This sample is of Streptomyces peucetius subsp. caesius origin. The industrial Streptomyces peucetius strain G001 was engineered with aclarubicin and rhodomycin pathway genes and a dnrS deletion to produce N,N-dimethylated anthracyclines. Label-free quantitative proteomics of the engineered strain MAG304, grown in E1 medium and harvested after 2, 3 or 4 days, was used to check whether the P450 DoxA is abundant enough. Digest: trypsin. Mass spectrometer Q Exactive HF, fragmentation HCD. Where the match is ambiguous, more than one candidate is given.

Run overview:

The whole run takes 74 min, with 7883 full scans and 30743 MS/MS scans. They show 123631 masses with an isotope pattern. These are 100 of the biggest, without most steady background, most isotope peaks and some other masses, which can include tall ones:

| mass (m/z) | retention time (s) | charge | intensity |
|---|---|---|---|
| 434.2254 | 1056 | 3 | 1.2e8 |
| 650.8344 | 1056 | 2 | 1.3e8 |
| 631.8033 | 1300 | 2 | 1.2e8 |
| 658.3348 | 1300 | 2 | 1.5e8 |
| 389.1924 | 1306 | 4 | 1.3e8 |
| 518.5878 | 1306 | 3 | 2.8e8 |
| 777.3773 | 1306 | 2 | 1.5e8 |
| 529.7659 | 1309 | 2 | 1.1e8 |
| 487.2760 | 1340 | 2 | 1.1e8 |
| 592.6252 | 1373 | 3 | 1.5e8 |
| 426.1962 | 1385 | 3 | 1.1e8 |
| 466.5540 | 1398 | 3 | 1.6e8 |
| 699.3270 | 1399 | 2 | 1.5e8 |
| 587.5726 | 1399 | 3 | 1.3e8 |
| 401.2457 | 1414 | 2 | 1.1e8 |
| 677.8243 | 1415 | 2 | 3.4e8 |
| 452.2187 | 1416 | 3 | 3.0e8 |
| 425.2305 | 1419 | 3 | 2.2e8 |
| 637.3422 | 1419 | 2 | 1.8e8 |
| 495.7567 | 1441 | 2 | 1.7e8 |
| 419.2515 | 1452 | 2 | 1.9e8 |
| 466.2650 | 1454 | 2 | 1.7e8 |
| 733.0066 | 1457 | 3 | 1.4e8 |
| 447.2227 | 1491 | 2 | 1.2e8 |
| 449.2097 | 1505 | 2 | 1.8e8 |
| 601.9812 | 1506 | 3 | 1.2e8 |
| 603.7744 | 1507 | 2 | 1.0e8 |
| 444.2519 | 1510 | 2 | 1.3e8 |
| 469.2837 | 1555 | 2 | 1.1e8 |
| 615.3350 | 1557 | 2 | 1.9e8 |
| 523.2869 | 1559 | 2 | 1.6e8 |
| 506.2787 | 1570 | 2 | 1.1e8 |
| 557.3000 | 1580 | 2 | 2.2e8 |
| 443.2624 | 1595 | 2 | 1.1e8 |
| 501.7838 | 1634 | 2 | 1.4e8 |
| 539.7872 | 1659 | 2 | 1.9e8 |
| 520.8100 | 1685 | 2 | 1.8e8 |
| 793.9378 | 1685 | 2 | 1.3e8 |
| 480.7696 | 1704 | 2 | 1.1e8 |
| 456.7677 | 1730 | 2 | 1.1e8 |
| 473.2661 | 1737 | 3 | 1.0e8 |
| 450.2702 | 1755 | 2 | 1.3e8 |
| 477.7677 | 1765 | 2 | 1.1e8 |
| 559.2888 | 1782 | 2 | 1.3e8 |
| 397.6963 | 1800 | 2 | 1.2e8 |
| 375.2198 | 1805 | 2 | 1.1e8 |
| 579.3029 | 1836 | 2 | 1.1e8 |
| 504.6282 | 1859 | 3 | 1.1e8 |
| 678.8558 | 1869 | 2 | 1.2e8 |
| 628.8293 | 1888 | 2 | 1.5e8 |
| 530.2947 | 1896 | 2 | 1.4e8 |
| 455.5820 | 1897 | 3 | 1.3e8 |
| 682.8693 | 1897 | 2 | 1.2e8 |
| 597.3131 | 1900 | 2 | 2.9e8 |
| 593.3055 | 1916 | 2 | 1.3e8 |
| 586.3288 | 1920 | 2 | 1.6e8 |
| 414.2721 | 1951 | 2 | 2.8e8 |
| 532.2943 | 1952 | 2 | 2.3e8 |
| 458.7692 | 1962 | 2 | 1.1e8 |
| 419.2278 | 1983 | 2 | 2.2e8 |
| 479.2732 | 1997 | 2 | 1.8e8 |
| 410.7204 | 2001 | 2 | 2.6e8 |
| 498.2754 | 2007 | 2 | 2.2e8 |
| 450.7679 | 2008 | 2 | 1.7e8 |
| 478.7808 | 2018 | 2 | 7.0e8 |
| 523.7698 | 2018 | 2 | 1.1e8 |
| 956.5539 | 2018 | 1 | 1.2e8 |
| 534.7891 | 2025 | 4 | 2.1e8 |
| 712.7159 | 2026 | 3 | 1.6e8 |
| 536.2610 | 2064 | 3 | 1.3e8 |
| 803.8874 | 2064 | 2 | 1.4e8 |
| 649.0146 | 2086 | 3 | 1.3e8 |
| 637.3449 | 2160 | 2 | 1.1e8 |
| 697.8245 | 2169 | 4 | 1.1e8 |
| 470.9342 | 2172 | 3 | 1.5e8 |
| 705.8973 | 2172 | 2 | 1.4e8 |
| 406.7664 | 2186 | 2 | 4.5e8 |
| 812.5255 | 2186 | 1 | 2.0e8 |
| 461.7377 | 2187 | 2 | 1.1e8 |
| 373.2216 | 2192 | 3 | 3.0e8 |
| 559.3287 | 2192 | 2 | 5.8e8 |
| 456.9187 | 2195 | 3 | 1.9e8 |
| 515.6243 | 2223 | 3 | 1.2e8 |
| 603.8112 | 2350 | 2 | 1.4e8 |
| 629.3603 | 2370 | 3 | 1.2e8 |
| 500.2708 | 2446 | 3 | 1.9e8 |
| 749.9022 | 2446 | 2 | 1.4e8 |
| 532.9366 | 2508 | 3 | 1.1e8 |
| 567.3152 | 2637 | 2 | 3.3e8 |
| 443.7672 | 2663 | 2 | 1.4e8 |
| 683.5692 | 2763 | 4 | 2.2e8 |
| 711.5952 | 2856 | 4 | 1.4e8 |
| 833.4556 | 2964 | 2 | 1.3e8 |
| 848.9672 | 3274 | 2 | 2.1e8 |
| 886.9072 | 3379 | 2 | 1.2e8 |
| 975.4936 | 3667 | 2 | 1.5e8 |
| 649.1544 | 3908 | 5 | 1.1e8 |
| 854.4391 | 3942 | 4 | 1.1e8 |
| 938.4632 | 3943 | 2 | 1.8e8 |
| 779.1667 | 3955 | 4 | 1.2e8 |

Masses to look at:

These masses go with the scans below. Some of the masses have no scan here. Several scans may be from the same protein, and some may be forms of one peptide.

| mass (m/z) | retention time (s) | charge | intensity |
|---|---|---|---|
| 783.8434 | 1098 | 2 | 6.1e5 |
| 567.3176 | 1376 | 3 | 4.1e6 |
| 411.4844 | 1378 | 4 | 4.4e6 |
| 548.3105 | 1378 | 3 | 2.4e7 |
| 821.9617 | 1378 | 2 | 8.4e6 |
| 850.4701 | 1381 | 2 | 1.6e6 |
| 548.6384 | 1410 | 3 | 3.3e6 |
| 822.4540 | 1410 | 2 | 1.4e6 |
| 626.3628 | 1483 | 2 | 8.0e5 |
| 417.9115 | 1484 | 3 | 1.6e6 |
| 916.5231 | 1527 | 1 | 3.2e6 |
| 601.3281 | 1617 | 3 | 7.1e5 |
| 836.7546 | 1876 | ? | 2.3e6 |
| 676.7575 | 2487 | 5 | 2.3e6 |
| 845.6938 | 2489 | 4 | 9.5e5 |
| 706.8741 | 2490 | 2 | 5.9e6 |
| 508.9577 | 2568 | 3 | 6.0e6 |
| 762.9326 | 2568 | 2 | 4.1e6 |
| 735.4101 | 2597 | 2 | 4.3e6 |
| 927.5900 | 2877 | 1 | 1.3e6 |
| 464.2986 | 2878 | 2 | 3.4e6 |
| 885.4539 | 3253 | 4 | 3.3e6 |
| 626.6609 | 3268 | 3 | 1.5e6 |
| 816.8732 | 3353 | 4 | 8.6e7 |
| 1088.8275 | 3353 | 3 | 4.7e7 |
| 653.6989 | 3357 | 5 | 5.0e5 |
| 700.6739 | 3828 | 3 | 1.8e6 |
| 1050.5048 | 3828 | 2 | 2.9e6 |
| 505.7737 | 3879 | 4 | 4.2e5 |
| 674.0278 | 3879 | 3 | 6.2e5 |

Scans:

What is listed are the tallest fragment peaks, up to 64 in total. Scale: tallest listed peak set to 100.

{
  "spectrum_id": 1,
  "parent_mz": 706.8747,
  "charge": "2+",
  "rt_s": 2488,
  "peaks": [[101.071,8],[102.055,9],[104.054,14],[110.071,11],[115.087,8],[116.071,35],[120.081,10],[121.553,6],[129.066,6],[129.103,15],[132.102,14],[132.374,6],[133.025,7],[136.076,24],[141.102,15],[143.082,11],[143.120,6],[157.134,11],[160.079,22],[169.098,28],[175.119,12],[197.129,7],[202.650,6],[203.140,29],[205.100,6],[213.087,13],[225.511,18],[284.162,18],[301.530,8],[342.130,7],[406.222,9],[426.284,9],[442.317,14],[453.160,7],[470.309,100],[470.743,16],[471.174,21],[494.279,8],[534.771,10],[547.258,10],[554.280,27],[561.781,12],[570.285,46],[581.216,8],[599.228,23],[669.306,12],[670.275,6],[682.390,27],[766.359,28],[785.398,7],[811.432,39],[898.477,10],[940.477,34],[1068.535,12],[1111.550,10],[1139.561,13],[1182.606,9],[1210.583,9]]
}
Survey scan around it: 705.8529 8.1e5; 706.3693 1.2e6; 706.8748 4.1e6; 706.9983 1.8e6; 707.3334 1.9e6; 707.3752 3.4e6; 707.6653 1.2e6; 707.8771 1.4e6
Possible sequences:
1. RLTVPDEEQAAAL - very high
Fragment ions:
m/z 101.07: Q immonium
m/z 102.06: E immonium
m/z 132.10: y1
m/z 203.14: y2
m/z 342.13: int(PDE)
m/z 406.22: b7^2
m/z 442.32: a4
m/z 470.31: b4
m/z 470.74: b8^2
m/z 471.17: int(PDEE)
m/z 534.77: b9^2
m/z 561.78: b10-17^2
m/z 570.29: b10^2
m/z 599.23: int(PDEEQ)
m/z 682.39: b6
m/z 811.43: b7
m/z 940.48: b8
m/z 1068.54: b9

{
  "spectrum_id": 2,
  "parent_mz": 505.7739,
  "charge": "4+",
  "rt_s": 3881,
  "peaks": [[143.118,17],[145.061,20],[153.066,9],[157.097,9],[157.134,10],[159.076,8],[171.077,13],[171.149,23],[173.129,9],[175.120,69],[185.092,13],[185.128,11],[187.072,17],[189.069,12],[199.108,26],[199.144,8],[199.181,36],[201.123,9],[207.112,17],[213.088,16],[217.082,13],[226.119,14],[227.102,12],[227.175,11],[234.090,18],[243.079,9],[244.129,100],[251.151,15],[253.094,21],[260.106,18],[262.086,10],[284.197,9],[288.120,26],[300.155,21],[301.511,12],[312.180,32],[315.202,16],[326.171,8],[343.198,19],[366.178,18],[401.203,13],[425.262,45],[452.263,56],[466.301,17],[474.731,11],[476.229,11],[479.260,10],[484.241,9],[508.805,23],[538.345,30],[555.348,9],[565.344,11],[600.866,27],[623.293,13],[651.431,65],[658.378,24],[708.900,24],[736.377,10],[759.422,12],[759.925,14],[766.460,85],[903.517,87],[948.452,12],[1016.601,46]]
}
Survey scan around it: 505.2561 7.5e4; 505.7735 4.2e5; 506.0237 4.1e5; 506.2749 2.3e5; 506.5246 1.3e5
Possible sequences:
1. SGVVC(+57.02)TTDALLHDLLLHR - very high
Fragment ions:
m/z 145.06: b2
m/z 157.10: int(GV)
m/z 157.13: int(AL-28)
m/z 159.08: int(DA-28)
m/z 171.15: int(VV-28)
m/z 175.12: y1
m/z 185.13: int(AL)
m/z 187.07: int(DA)
m/z 199.14: int(VV)
m/z 199.18: int(LL-28)
m/z 217.08: int(TD)
m/z 226.12: b3-18
m/z 227.18: int(LL)
m/z 234.09: int(C(+57.02)T-28)
m/z 244.13: b3
m/z 251.15: int(LH)
m/z 253.09: int(HD)
m/z 260.11: int(VC(+57.02))
m/z 262.09: int(C(+57.02)T)
m/z 288.12: int(TDA)
m/z 300.16: int(DAL)
m/z 312.18: y2
m/z 315.20: a4
m/z 343.20: b4
m/z 366.18: int(LHD)
m/z 401.20: int(TDAL)
m/z 425.26: y3
m/z 452.26: y7^2
m/z 479.26: int(LLHD)
m/z 508.81: y8^2
m/z 538.35: y4
m/z 565.34: y9^2
m/z 600.87: y10^2
m/z 651.43: y5
m/z 658.38: y11^2
m/z 708.90: y12^2
m/z 759.42: y13^2
m/z 759.93: y13^2 M+1
m/z 766.46: y6
m/z 903.52: y7
m/z 1016.60: y8

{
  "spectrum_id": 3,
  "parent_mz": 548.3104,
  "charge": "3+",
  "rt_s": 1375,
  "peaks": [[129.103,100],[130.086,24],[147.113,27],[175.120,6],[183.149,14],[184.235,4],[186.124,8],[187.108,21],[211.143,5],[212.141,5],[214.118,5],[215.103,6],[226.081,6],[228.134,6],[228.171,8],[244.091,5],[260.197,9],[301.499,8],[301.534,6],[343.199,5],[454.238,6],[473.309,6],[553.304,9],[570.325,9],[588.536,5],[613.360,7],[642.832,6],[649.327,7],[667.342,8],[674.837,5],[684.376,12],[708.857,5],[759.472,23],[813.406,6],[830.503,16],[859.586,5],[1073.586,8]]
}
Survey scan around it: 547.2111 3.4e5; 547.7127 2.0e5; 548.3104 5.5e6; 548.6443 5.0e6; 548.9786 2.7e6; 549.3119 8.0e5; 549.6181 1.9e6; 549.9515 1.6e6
Possible sequences:
1. KVDVQNEAGTKNVIK - very high
Fragment ions:
m/z 129.10: y1-18
m/z 130.09: y1-17
m/z 147.11: y1
m/z 186.12: int(NV-28)
m/z 187.11: int(VD-28)
m/z 211.14: b2-17
m/z 214.12: int(NV)
m/z 215.10: int(VD)
m/z 226.08: int(NE-18)
m/z 228.13: int(VQ)
m/z 228.17: b2
m/z 244.09: int(NE)
m/z 260.20: y2
m/z 343.20: b3
m/z 473.31: y4
m/z 553.30: b5-17
m/z 570.33: b5
m/z 642.83: b12^2
m/z 667.34: b6-17
m/z 759.47: y7
m/z 813.41: b7
m/z 830.50: y8
m/z 1073.59: y10

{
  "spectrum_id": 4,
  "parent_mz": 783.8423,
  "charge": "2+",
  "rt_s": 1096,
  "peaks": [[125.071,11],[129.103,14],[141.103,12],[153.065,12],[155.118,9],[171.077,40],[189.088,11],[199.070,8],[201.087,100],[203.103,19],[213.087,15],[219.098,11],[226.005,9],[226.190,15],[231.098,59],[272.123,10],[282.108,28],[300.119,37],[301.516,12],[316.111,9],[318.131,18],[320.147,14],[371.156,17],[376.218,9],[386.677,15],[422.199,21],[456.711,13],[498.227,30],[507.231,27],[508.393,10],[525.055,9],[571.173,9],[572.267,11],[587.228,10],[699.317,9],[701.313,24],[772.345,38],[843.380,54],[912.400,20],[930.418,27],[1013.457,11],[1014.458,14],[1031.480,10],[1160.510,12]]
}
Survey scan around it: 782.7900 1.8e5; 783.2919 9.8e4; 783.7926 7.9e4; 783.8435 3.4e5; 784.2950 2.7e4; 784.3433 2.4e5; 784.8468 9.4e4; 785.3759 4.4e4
Possible sequences:
1. KADE(+57.02)AEAASTESTEA - very low
2. KAD(+57.02)EAEAASTESTEA - very low
3. (+57.02)-KADEAEAASTESTEA - very low
4. K(+57.02)ADEAEAASTESTEA - very low
Fragment ions (best match):
m/z 171.08: int(ST-18)
m/z 189.09: int(ST)
m/z 201.09: y2-18
m/z 203.10: int(TE-28)
m/z 213.09: int(TE-18)
m/z 219.10: y2
m/z 231.10: int(TE)
m/z 272.12: int(AEA)
m/z 300.12: int(STE-18)
m/z 318.13: int(STE)
m/z 320.15: y3
m/z 386.68: b7^2
m/z 422.20: b8^2
m/z 456.71: b9-18^2
m/z 507.23: b10-18^2
m/z 572.27: b5
m/z 701.31: b6
m/z 772.35: b7
m/z 843.38: b8
m/z 912.40: b9-18
m/z 930.42: b9
m/z 1013.46: b10-18
m/z 1014.46: b10-18 M+1
m/z 1031.48: b10
m/z 1160.51: b11

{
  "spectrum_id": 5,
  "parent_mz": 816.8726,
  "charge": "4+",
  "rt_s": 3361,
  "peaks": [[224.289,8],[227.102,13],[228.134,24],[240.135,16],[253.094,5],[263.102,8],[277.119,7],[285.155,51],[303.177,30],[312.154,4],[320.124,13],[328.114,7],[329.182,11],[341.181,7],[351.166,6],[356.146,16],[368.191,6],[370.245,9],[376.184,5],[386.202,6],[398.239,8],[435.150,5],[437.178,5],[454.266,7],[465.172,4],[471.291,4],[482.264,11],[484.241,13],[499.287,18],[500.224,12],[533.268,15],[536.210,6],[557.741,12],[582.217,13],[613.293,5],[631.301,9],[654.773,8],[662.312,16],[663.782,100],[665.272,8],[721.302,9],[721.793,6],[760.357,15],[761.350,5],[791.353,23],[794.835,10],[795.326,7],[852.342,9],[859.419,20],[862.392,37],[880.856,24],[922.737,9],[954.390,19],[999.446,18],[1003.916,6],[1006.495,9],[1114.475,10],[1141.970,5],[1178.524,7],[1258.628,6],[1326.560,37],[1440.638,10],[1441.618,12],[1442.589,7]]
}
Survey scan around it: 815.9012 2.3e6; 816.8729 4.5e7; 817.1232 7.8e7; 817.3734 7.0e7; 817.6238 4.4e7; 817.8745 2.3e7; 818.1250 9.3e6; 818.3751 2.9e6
Possible sequences:
1. GINLTPEEKFEVFGDFDPDDHAEETEQR - very high
Fragment ions:
m/z 227.10: int(PE)
m/z 228.13: int(IN)
m/z 253.09: int(DH)
m/z 263.10: int(DF)
m/z 277.12: int(FE)
m/z 285.16: b3
m/z 303.18: y2
m/z 320.12: int(FGD)
m/z 328.11: int(DPD)
m/z 329.18: int(NLT)
m/z 356.15: int(PEE)
m/z 370.25: a4
m/z 376.18: int(FEV)
m/z 398.24: b4
m/z 435.15: int(GDFD)
m/z 465.17: int(PDDH)
m/z 471.29: a5
m/z 482.26: b5-17
m/z 484.24: int(PEEK)
m/z 499.29: b5
m/z 500.22: y8^2
m/z 533.27: y4
m/z 536.21: int(PDDHA)
m/z 557.74: y9^2
m/z 654.77: y11-18^2
m/z 662.31: y5
m/z 663.78: y11^2
m/z 721.30: y12^2
m/z 791.35: y6
m/z 794.84: y13^2
m/z 852.34: y14^2
m/z 862.39: y7
m/z 880.86: y15^2
m/z 922.74: y23^3
m/z 954.39: y16^2
m/z 999.45: y8
m/z 1003.92: y17^2
m/z 1114.48: y9
m/z 1141.97: y19^2
m/z 1258.63: b11
m/z 1326.56: y11

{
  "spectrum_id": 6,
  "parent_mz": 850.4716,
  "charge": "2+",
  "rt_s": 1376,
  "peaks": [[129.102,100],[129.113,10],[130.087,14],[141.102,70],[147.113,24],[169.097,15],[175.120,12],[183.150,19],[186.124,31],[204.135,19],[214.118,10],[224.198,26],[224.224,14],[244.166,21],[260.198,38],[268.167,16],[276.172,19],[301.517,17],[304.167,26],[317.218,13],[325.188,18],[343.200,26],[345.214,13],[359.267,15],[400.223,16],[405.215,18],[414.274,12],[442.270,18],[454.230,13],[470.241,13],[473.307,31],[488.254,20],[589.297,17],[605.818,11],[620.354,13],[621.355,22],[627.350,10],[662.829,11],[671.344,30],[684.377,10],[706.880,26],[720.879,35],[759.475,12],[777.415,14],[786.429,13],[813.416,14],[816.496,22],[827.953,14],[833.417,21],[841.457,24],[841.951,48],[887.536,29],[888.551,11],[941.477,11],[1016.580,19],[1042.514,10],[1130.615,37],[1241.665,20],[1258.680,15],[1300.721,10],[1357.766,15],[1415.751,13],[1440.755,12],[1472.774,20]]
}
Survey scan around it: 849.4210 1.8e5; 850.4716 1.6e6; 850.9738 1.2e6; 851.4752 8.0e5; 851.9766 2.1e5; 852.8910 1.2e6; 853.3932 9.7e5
Relative to scan 3, this peptide measures about 57.02 Da heavier. Recurring here: that scan's b3, b7, y1, y2 and y4. Moved by the same mass, divided by the ion's charge: scan 3's b12^2 to 671.34, y7 to 816.50, y8 to 887.54, y10 to 1130.62.
Possible sequences:
1. KVDVQNEAGTK(+57.02)NVIK - high
Fragment ions:
m/z 129.10: y1-18
m/z 130.09: y1-17
m/z 147.11: y1
m/z 186.12: int(NV-28)
m/z 214.12: int(NV)
m/z 260.20: y2
m/z 325.19: b3-18
m/z 343.20: b3
m/z 359.27: y3
m/z 414.27: a4
m/z 442.27: b4
m/z 473.31: y4
m/z 605.82: b11-17^2
m/z 662.83: b12-17^2
m/z 671.34: b12^2
m/z 684.38: b6
m/z 720.88: b13^2
m/z 759.48: y6
m/z 777.42: b14^2
m/z 786.43: y14^2
m/z 813.42: b7
m/z 816.50: y7
m/z 841.46: parent-18^2
m/z 841.95: parent-17^2
m/z 887.54: y8
m/z 941.48: b9
m/z 1016.58: y9
m/z 1042.51: b10
m/z 1130.62: y10
m/z 1241.67: y11-17
m/z 1258.68: y11
m/z 1357.77: y12
m/z 1440.76: b13
m/z 1472.77: y13

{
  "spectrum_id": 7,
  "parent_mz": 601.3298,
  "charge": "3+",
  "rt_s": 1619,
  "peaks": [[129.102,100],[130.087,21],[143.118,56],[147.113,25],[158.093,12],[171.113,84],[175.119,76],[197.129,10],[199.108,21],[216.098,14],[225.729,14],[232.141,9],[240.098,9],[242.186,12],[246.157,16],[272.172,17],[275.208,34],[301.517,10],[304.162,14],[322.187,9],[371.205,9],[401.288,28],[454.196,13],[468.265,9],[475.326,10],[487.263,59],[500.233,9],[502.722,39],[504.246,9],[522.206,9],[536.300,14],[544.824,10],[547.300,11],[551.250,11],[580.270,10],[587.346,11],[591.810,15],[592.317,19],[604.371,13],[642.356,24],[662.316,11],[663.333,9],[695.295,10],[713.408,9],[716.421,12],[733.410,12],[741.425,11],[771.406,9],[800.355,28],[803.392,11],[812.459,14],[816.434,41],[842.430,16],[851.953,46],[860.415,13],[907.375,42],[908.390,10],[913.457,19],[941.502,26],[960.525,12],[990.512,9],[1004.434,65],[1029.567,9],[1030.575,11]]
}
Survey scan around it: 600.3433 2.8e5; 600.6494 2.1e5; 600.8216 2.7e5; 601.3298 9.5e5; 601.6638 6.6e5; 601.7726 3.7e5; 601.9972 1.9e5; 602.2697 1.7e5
Possible sequences:
1. VAVDRTVAEQEESIKK - very high
Fragment ions:
m/z 129.10: y1-18
m/z 130.09: y1-17
m/z 143.12: a2
m/z 147.11: y1
m/z 171.11: b2
m/z 242.19: a3
m/z 275.21: y2
m/z 371.21: int(VDR)
m/z 475.33: y4
m/z 587.35: y5-17
m/z 604.37: y5
m/z 642.36: b6
m/z 733.41: y6
m/z 741.43: b7
m/z 812.46: b8
m/z 816.43: y14^2
m/z 851.95: y15^2
m/z 941.50: b9
m/z 990.51: y8

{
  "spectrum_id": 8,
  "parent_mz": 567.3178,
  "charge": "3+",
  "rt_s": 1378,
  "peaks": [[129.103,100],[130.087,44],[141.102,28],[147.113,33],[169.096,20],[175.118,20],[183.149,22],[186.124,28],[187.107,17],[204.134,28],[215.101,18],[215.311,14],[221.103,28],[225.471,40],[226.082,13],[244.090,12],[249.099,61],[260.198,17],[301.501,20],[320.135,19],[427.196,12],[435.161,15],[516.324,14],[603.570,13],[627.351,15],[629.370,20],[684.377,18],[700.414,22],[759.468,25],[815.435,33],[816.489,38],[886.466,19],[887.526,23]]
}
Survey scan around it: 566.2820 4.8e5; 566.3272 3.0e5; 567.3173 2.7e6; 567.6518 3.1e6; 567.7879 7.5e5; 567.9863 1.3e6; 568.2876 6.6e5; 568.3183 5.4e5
Possible sequences:
1. KVDVQNEAGTK(+57.02)NVIK - very low
Fragment ions:
m/z 129.10: y1-18
m/z 130.09: y1-17
m/z 147.11: y1
m/z 260.20: y2
m/z 684.38: b6
m/z 759.47: y6
m/z 816.49: y7
m/z 887.53: y8

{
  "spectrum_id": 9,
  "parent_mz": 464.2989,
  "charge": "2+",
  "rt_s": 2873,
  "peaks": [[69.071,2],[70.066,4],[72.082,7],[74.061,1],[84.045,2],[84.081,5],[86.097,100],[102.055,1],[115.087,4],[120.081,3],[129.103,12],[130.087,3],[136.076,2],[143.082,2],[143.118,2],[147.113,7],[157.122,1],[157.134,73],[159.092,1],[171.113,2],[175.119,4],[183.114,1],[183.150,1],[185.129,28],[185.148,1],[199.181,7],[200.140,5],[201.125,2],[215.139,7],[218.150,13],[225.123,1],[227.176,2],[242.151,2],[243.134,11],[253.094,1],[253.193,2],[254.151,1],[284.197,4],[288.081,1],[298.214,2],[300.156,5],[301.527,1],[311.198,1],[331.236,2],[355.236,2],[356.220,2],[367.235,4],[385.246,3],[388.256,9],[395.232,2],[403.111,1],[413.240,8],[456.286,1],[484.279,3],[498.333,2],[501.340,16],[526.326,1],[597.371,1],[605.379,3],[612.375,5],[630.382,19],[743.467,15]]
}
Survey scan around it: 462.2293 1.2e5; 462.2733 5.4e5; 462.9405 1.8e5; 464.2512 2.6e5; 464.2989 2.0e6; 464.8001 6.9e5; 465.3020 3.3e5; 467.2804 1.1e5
Possible sequences:
1. ALIELGIAK - very high
Fragment ions:
m/z 84.05: E-18 immonium
m/z 84.08: K-17 immonium
m/z 86.10: L/I immonium
m/z 102.06: E immonium
m/z 129.10: y1-18
m/z 130.09: y1-17
m/z 143.12: int(LG-28)
m/z 147.11: y1
m/z 157.13: a2
m/z 171.11: int(LG)
m/z 185.13: b2
m/z 199.18: int(LI-28)
m/z 200.14: y2-18
m/z 201.13: y2-17
m/z 215.14: int(IE-28)
m/z 218.15: y2
m/z 225.12: int(IE-18)
m/z 227.18: int(LI)
m/z 242.15: int(GIA)
m/z 243.13: int(IE)
m/z 284.20: int(LGI)
m/z 298.21: b3
m/z 300.16: int(ELG)
m/z 331.24: y3
m/z 355.24: int(LGIA)
m/z 356.22: int(LIE)
m/z 388.26: y4
m/z 413.24: int(IELG)
m/z 501.34: y5
m/z 612.38: y6-18
m/z 630.38: y6
m/z 743.47: y7

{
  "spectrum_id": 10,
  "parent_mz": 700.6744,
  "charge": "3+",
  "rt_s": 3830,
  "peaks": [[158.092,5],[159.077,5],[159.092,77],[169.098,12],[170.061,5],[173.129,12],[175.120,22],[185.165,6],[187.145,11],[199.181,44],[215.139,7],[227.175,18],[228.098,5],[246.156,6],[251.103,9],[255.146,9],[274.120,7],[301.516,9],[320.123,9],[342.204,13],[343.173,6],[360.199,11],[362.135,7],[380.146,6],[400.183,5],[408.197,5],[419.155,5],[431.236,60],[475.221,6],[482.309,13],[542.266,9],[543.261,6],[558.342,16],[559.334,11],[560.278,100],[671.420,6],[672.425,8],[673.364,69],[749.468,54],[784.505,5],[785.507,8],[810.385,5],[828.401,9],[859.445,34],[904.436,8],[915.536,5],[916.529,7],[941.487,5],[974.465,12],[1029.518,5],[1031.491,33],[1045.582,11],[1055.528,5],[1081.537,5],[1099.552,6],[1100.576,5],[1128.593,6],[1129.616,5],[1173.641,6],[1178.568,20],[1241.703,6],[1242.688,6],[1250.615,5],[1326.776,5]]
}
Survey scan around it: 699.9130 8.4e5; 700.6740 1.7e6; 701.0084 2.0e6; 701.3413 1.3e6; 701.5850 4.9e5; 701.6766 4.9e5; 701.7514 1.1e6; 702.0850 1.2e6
Possible sequences:
1. IIDYTGSTAFGDWLEANAR - very high
Fragment ions:
m/z 158.09: y1-17
m/z 159.08: int(TG)
m/z 159.09: W immonium
m/z 175.12: y1
m/z 199.18: a2
m/z 227.18: b2
m/z 246.16: y2
m/z 320.12: int(FGD)
m/z 342.20: b3
m/z 343.17: y3-17
m/z 360.20: y3
m/z 362.14: int(DYT-18)
m/z 380.15: int(DYT)
m/z 431.24: y4
m/z 542.27: y5-18
m/z 560.28: y5
m/z 673.36: y6
m/z 859.45: y7
m/z 904.44: b9-18
m/z 974.47: y8
m/z 1031.49: y9
m/z 1178.57: y10

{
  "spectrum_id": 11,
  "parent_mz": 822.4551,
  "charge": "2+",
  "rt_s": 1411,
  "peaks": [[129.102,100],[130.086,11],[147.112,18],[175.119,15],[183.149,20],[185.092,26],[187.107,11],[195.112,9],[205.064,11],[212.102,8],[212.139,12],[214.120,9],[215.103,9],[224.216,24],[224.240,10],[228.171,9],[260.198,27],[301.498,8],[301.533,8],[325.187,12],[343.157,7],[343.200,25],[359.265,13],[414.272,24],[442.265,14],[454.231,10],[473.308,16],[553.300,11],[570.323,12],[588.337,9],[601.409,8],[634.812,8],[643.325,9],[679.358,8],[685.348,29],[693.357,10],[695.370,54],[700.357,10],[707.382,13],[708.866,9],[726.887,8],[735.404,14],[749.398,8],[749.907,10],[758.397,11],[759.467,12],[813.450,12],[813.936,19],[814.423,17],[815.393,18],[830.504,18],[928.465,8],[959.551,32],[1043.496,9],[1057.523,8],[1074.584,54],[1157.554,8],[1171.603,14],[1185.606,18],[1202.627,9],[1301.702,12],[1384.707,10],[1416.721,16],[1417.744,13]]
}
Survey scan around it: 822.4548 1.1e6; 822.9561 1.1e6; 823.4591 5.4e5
Against scan 3, this peptide measures about 0.99 Da heavier. The peaks in common include scan 3's b2, b3, b5, y1, y2, y4, y7 and y8. Shifted by that mass, divided by the ion's charge: that scan's b12^2 to 643.33, y10 to 1074.58.
Possible sequences:
1. KVDVQN(+0.98)EAGTKNVIK - very high
Fragment ions:
m/z 129.10: y1-18
m/z 130.09: y1-17
m/z 147.11: y1
m/z 187.11: int(VD-28)
m/z 214.12: int(NV)
m/z 215.10: int(VD)
m/z 228.17: b2
m/z 260.20: y2
m/z 325.19: b3-18
m/z 343.20: b3
m/z 359.27: y3
m/z 414.27: a4
m/z 442.27: b4
m/z 473.31: y4
m/z 553.30: b5-17
m/z 570.32: b5
m/z 601.41: y5
m/z 634.81: b12-17^2
m/z 643.33: b12^2
m/z 685.35: b6
m/z 700.36: y13-17^2
m/z 708.87: y13^2
m/z 749.40: b14^2
m/z 749.91: b14^2 M+1
m/z 758.40: y14^2
m/z 759.47: y7
m/z 813.45: parent-18^2
m/z 813.94: parent-17^2
m/z 830.50: y8
m/z 959.55: y9
m/z 1043.50: b10
m/z 1074.58: y10
m/z 1171.60: b11
m/z 1185.61: y11-17
m/z 1202.63: y11
m/z 1301.70: y12
m/z 1384.71: b13
m/z 1416.72: y13

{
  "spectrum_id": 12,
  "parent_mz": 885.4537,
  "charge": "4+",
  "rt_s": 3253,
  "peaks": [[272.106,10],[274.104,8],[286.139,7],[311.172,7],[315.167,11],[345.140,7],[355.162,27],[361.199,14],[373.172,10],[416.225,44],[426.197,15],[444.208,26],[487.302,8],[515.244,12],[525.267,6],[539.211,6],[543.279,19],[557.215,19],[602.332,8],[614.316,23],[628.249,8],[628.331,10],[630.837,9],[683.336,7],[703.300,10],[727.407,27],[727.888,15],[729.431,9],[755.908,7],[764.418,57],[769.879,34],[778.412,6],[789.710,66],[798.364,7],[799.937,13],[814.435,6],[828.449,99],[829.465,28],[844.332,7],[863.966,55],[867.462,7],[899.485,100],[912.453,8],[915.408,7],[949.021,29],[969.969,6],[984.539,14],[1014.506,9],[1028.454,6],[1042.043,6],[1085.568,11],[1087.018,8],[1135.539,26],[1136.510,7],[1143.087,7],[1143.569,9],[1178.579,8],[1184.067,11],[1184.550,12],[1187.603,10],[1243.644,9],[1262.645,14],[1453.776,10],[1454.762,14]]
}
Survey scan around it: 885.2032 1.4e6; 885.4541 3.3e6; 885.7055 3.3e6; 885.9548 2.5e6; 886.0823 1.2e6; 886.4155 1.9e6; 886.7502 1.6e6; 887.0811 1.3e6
Possible sequences: unknown

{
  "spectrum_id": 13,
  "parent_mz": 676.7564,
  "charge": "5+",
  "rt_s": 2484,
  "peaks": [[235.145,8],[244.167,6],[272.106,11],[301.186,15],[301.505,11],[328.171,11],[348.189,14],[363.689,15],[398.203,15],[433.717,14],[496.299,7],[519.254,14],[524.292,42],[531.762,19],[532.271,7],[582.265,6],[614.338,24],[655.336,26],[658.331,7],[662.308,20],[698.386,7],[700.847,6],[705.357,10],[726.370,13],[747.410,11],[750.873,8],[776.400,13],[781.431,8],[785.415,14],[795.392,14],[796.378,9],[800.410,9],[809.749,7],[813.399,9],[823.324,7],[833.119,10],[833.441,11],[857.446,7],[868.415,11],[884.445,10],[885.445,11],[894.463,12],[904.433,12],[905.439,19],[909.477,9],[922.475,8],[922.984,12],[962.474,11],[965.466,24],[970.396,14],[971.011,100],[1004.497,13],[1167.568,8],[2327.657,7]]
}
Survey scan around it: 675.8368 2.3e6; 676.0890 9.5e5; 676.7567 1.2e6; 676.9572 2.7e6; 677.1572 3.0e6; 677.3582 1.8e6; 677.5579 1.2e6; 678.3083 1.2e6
Possible sequences:
1. RAPAGAMASAAADLGKPGPEAYVPGHGRPSLPGPR - high
Fragment ions:
m/z 328.17: b7^2
m/z 363.69: b8^2
m/z 398.20: b9-18^2
m/z 433.72: b10-18^2
m/z 496.30: a6
m/z 524.29: b6
m/z 614.34: y12^2
m/z 655.34: b7
m/z 726.37: b8
m/z 785.42: y23^3
m/z 795.39: b9-18
m/z 796.38: b9-17
m/z 813.40: b9
m/z 884.45: b10
m/z 885.45: y17-17^2
m/z 922.48: y18^2
m/z 922.98: y18^2 M+1
m/z 971.01: y19^2

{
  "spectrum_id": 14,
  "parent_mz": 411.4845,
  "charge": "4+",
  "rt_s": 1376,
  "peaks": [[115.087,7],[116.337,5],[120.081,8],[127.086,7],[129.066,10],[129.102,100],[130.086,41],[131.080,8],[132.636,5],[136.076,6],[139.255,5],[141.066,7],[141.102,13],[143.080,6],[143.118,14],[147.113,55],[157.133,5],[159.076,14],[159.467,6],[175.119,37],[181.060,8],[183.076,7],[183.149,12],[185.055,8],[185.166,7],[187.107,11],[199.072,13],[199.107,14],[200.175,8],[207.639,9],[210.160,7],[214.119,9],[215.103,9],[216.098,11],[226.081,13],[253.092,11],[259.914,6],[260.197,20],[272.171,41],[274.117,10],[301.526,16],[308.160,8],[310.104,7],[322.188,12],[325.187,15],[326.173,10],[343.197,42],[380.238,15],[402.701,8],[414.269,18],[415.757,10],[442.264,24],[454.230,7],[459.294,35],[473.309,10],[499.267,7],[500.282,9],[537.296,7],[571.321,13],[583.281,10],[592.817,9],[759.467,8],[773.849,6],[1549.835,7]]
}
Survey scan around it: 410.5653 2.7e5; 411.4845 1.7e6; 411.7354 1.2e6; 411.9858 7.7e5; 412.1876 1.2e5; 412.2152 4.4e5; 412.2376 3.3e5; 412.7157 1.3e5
The same neutral mass as scan 3, at another charge and at about the same time. Shared peaks include that scan's b3, y1, y2, y4 and y7.
Possible sequences:
1. KVDVQNEAGTKNVIK - very high
Fragment ions:
m/z 129.10: y1-18
m/z 130.09: y1-17
m/z 147.11: y1
m/z 200.18: a2
m/z 210.16: b2-18
m/z 260.20: y2
m/z 325.19: b3-18
m/z 326.17: b3-17
m/z 343.20: b3
m/z 380.24: y7^2
m/z 414.27: a4
m/z 415.76: y8^2
m/z 442.26: b4
m/z 473.31: y4
m/z 537.30: y10^2
m/z 592.82: y11-17^2
m/z 759.47: y7

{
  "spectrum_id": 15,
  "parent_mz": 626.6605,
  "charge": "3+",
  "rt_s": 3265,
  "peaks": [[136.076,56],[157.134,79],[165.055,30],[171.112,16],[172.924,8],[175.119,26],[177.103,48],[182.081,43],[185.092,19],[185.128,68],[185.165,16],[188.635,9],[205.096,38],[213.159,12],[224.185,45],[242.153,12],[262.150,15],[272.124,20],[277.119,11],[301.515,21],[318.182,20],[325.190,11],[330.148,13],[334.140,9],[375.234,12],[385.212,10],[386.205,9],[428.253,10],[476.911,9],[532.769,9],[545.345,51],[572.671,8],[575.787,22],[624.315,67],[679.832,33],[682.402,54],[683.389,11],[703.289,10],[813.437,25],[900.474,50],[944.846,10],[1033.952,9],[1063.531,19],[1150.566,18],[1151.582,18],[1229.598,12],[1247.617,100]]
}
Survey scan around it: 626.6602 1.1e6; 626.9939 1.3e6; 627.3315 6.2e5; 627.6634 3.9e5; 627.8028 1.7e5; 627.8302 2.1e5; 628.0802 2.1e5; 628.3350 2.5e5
Possible sequences:
1. IAIGFEPSYSMHGLISR - very high
Fragment ions:
m/z 136.08: Y immonium
m/z 157.13: a2
m/z 171.11: int(IG)
m/z 175.12: y1
m/z 177.10: int(GF-28)
m/z 185.09: int(PS)
m/z 185.13: b2
m/z 205.10: int(GF)
m/z 262.15: y2
m/z 277.12: int(FE)
m/z 318.18: int(IGF)
m/z 334.14: int(GFE)
m/z 375.23: y3
m/z 545.35: y5
m/z 575.79: y10^2
m/z 624.32: y11^2
m/z 679.83: y12-18^2
m/z 682.40: y6
m/z 703.29: int(PSYSMH)
m/z 813.44: y7
m/z 900.47: y8
m/z 1063.53: y9
m/z 1150.57: y10
m/z 1229.60: y11-18
m/z 1247.62: y11

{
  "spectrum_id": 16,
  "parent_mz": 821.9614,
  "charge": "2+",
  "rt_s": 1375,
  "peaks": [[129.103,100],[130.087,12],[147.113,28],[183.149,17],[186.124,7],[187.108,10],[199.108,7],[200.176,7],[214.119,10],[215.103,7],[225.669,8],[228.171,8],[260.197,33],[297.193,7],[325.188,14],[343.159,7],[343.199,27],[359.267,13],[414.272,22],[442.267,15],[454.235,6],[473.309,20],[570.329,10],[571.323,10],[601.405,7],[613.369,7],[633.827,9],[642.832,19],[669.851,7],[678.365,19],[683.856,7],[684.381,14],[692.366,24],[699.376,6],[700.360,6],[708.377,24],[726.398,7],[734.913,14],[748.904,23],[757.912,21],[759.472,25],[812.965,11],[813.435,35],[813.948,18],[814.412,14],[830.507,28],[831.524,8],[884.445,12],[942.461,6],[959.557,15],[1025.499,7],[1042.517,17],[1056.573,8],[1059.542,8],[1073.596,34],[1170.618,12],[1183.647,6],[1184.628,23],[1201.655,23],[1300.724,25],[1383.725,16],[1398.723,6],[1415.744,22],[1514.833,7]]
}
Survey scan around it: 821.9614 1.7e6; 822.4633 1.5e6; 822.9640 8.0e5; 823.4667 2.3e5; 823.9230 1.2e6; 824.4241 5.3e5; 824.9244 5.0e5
The same neutral mass as scan 14, at another charge and at about the same time. The peaks in common include scan 14's b3, b4, y1, y2, y4 and y7.
Possible sequences:
1. KVDVQNEAGTKNVIK - very high
Fragment ions:
m/z 129.10: y1-18
m/z 130.09: y1-17
m/z 147.11: y1
m/z 186.12: int(NV-28)
m/z 187.11: int(VD-28)
m/z 200.18: a2
m/z 214.12: int(NV)
m/z 215.10: int(VD)
m/z 228.17: b2
m/z 260.20: y2
m/z 325.19: b3-18
m/z 343.16: int(DVQ)
m/z 343.20: b3
m/z 359.27: y3
m/z 414.27: a4
m/z 442.27: b4
m/z 473.31: y4
m/z 570.33: b5
m/z 601.41: y5
m/z 633.83: b12-18^2
m/z 642.83: b12^2
m/z 683.86: b13-17^2
m/z 692.37: b13^2
m/z 699.38: y13-18^2
m/z 708.38: y13^2
m/z 748.90: b14^2
m/z 757.91: y14^2
m/z 759.47: y7
m/z 812.97: parent-18^2
m/z 830.51: y8
m/z 884.45: b8
m/z 959.56: y9
m/z 1025.50: b10-17
m/z 1042.52: b10
m/z 1056.57: y10-17
m/z 1073.60: y10
m/z 1170.62: b11
m/z 1183.65: y11-18
m/z 1184.63: y11-17
m/z 1201.66: y11
m/z 1300.72: y12
m/z 1383.73: b13
m/z 1398.72: y13-17
m/z 1415.74: y13
m/z 1514.83: y14

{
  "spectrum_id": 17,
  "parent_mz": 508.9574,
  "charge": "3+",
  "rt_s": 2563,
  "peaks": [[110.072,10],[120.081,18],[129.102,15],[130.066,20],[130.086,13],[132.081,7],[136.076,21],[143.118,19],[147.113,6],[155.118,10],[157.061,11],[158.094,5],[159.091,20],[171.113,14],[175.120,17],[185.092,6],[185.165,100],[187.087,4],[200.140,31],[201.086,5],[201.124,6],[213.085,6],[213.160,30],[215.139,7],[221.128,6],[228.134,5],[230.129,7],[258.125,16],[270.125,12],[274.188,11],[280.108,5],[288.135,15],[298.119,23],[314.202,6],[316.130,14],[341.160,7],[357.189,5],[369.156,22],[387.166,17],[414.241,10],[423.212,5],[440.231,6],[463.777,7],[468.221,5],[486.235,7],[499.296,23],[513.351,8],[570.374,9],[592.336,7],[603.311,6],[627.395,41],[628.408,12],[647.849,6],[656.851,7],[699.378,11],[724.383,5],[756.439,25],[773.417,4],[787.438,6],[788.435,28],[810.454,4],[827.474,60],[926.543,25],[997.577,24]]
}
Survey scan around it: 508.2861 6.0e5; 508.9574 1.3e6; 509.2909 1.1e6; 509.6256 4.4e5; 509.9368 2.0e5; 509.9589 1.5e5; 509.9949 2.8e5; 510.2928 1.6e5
Possible sequences:
1. LVEWAVAEGGPIRK - very high
Fragment ions:
m/z 129.10: y1-18
m/z 130.09: y1-17
m/z 143.12: int(AV-28)
m/z 147.11: y1
m/z 159.09: W immonium
m/z 171.11: int(AV)
m/z 185.17: a2
m/z 200.14: y3-17^2
m/z 201.09: int(AE)
m/z 213.16: b2
m/z 230.13: int(WA-28)
m/z 258.13: int(WA)
m/z 288.14: int(EW-28)
m/z 298.12: int(EW-18)
m/z 314.20: y6^2
m/z 316.13: int(EW)
m/z 369.16: int(EWA-18)
m/z 387.17: int(EWA)
m/z 414.24: y8^2
m/z 463.78: y9^2
m/z 486.24: int(VEWA)
m/z 499.30: y10^2
m/z 513.35: y4
m/z 570.37: y5
m/z 592.34: y11^2
m/z 627.40: y6
m/z 647.85: y12-18^2
m/z 656.85: y12^2
m/z 756.44: y7
m/z 810.45: y8-17
m/z 827.47: y8
m/z 926.54: y9
m/z 997.58: y10

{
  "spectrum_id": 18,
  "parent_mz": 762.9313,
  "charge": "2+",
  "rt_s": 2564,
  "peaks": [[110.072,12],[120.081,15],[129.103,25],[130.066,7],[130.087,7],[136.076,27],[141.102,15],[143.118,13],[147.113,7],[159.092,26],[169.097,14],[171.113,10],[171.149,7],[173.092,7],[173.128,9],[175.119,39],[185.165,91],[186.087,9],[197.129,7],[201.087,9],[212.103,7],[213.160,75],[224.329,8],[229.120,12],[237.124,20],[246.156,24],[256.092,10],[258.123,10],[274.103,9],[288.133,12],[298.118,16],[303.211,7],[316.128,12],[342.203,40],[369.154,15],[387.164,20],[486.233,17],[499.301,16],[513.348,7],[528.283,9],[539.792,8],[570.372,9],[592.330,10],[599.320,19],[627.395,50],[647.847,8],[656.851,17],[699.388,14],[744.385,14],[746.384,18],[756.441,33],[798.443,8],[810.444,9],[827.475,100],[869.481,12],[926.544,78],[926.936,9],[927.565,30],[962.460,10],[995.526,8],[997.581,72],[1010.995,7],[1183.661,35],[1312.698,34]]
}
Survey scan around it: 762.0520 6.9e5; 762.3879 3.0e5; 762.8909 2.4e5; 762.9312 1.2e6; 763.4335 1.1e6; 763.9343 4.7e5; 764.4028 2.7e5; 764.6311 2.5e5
Same neutral mass as scan 17, in a different charge state and at about the same time. Recurring here: that scan's y5, y6, y7, y8, y9, y10, y11^2 and y12^2.
Possible sequences:
1. LVEWAVAEGGPIRK - very high
Fragment ions:
m/z 129.10: y1-18
m/z 130.09: y1-17
m/z 143.12: int(AV-28)
m/z 147.11: y1
m/z 159.09: W immonium
m/z 171.11: int(AV)
m/z 173.09: int(AE-28)
m/z 185.17: a2
m/z 201.09: int(AE)
m/z 212.10: int(GGP)
m/z 213.16: b2
m/z 229.12: int(VE)
m/z 258.12: int(WA)
m/z 288.13: int(EW-28)
m/z 298.12: int(EW-18)
m/z 303.21: y2
m/z 316.13: int(EW)
m/z 342.20: b3
m/z 369.15: int(EWA-18)
m/z 387.16: int(EWA)
m/z 486.23: int(VEWA)
m/z 513.35: y4
m/z 528.28: b4
m/z 570.37: y5
m/z 592.33: y11^2
m/z 599.32: b5
m/z 627.40: y6
m/z 647.85: y12-18^2
m/z 656.85: y12^2
m/z 756.44: y7
m/z 810.44: y8-17
m/z 827.48: y8
m/z 926.54: y9
m/z 997.58: y10
m/z 1183.66: y11
m/z 1312.70: y12

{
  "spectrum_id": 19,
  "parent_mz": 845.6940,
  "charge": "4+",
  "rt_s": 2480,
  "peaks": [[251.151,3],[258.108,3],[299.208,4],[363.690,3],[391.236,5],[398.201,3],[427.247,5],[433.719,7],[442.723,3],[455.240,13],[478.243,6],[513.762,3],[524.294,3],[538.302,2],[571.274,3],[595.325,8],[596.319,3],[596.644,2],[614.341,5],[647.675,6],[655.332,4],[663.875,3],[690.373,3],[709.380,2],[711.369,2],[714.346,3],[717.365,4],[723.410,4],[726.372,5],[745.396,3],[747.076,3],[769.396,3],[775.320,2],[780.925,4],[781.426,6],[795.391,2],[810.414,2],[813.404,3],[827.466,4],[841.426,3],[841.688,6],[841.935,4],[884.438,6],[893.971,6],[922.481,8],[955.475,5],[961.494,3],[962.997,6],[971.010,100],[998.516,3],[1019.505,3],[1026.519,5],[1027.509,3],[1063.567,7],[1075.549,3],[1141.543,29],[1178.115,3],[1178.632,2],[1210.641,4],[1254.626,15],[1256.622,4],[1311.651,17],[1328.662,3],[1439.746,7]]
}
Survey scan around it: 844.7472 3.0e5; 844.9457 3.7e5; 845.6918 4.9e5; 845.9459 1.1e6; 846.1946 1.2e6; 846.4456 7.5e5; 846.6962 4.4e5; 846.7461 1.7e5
The same neutral mass as scan 13, in a different charge state and at about the same time. Recurring here: that scan's b7, b8, b8^2, b9, b10, y12^2, y18^2 and y19^2.
Possible sequences:
1. RAPAGAMASAAADLGKPGPEAYVPGHGRPSLPGPR - very high
Fragment ions:
m/z 258.11: int(AAD)
m/z 299.21: int(LGK)
m/z 363.69: b8^2
m/z 398.20: b9-18^2
m/z 433.72: b10-18^2
m/z 442.72: b10^2
m/z 478.24: b11^2
m/z 513.76: b12^2
m/z 524.29: b6
m/z 571.27: b13^2
m/z 596.32: y17^3
m/z 614.34: y12^2
m/z 647.68: y19^3
m/z 655.33: b7
m/z 663.88: y13^2
m/z 690.37: y20^3
m/z 709.38: y21^3
m/z 711.37: b16-18^2
m/z 723.41: y7
m/z 726.37: b8
m/z 747.08: y22^3
m/z 780.93: y15^2
m/z 781.43: y15^2 M+1
m/z 795.39: b9-18
m/z 813.40: b9
m/z 884.44: b10
m/z 893.97: y17^2
m/z 922.48: y18^2
m/z 955.48: b11
m/z 971.01: y19^2
m/z 998.52: a12
m/z 1026.52: b12
m/z 1027.51: b22^2
m/z 1063.57: y21^2
m/z 1141.54: b13
m/z 1210.64: y12-17
m/z 1254.63: b14
m/z 1311.65: b15
m/z 1439.75: b16

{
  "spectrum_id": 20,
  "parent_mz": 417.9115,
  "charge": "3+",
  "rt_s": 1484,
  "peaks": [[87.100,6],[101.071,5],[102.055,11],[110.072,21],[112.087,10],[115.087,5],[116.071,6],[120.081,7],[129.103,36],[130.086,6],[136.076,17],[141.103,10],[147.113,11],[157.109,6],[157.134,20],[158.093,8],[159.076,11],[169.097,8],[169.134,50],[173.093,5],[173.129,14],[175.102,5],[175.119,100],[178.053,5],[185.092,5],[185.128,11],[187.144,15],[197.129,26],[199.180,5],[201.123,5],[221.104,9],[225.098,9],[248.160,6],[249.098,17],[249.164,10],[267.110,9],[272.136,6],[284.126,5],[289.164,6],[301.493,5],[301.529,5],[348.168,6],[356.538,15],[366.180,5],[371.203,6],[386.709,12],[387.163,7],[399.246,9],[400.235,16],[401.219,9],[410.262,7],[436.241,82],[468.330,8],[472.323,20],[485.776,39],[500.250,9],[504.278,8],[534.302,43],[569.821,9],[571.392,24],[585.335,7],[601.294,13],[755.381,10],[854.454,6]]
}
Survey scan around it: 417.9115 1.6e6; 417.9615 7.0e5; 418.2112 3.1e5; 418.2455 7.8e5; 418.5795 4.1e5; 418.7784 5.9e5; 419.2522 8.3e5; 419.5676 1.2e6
Possible sequences:
1. IAPVVGSARPER - very high
Fragment ions:
m/z 102.06: E immonium
m/z 112.09: R-17 immonium
m/z 157.11: y1-18
m/z 157.13: a2
m/z 158.09: y1-17
m/z 175.12: y1
m/z 185.13: b2
m/z 356.54: y10^3
m/z 386.71: y7^2
m/z 401.22: y3
m/z 436.24: y8^2
m/z 485.78: y9^2
m/z 534.30: y10^2
m/z 569.82: y11^2
m/z 755.38: y7-17
m/z 854.45: y8-17

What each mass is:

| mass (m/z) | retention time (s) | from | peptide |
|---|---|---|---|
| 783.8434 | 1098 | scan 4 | KADE(+57.02)AEAASTESTEA (only a guess) |
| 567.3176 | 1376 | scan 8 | KVDVQNEAGTK(+57.02)NVIK (only a guess) |
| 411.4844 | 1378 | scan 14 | KVDVQNEAGTKNVIK |
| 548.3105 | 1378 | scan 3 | KVDVQNEAGTKNVIK |
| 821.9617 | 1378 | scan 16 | KVDVQNEAGTKNVIK |
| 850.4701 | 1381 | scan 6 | KVDVQNEAGTK(+57.02)NVIK |
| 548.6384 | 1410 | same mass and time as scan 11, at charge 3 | KVDVQN(+0.98)EAGTKNVIK |
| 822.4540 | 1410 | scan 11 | KVDVQN(+0.98)EAGTKNVIK |
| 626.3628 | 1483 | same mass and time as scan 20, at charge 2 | IAPVVGSARPER |
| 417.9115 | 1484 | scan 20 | IAPVVGSARPER |
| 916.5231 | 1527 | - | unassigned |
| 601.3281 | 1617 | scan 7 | VAVDRTVAEQEESIKK |
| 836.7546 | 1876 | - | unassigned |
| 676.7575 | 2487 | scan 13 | RAPAGAMASAAADLGKPGPEAYVPGHGRPSLPGPR |
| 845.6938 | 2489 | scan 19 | RAPAGAMASAAADLGKPGPEAYVPGHGRPSLPGPR |
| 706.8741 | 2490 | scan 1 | RLTVPDEEQAAAL |
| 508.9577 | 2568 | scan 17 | LVEWAVAEGGPIRK |
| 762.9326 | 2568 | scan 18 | LVEWAVAEGGPIRK |
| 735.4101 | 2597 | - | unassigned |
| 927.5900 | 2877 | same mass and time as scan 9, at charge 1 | ALIELGIAK |
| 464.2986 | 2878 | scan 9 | ALIELGIAK |
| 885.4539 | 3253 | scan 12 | unassigned |
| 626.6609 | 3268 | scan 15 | IAIGFEPSYSMHGLISR |
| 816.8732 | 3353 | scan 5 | GINLTPEEKFEVFGDFDPDDHAEETEQR |
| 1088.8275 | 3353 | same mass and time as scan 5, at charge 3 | GINLTPEEKFEVFGDFDPDDHAEETEQR |
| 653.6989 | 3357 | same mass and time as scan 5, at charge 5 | GINLTPEEKFEVFGDFDPDDHAEETEQR |
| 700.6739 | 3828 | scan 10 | IIDYTGSTAFGDWLEANAR |
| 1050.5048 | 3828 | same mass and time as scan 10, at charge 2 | IIDYTGSTAFGDWLEANAR |
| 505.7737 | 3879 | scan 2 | SGVVC(+57.02)TTDALLHDLLLHR |
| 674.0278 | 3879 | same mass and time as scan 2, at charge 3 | SGVVC(+57.02)TTDALLHDLLLHR |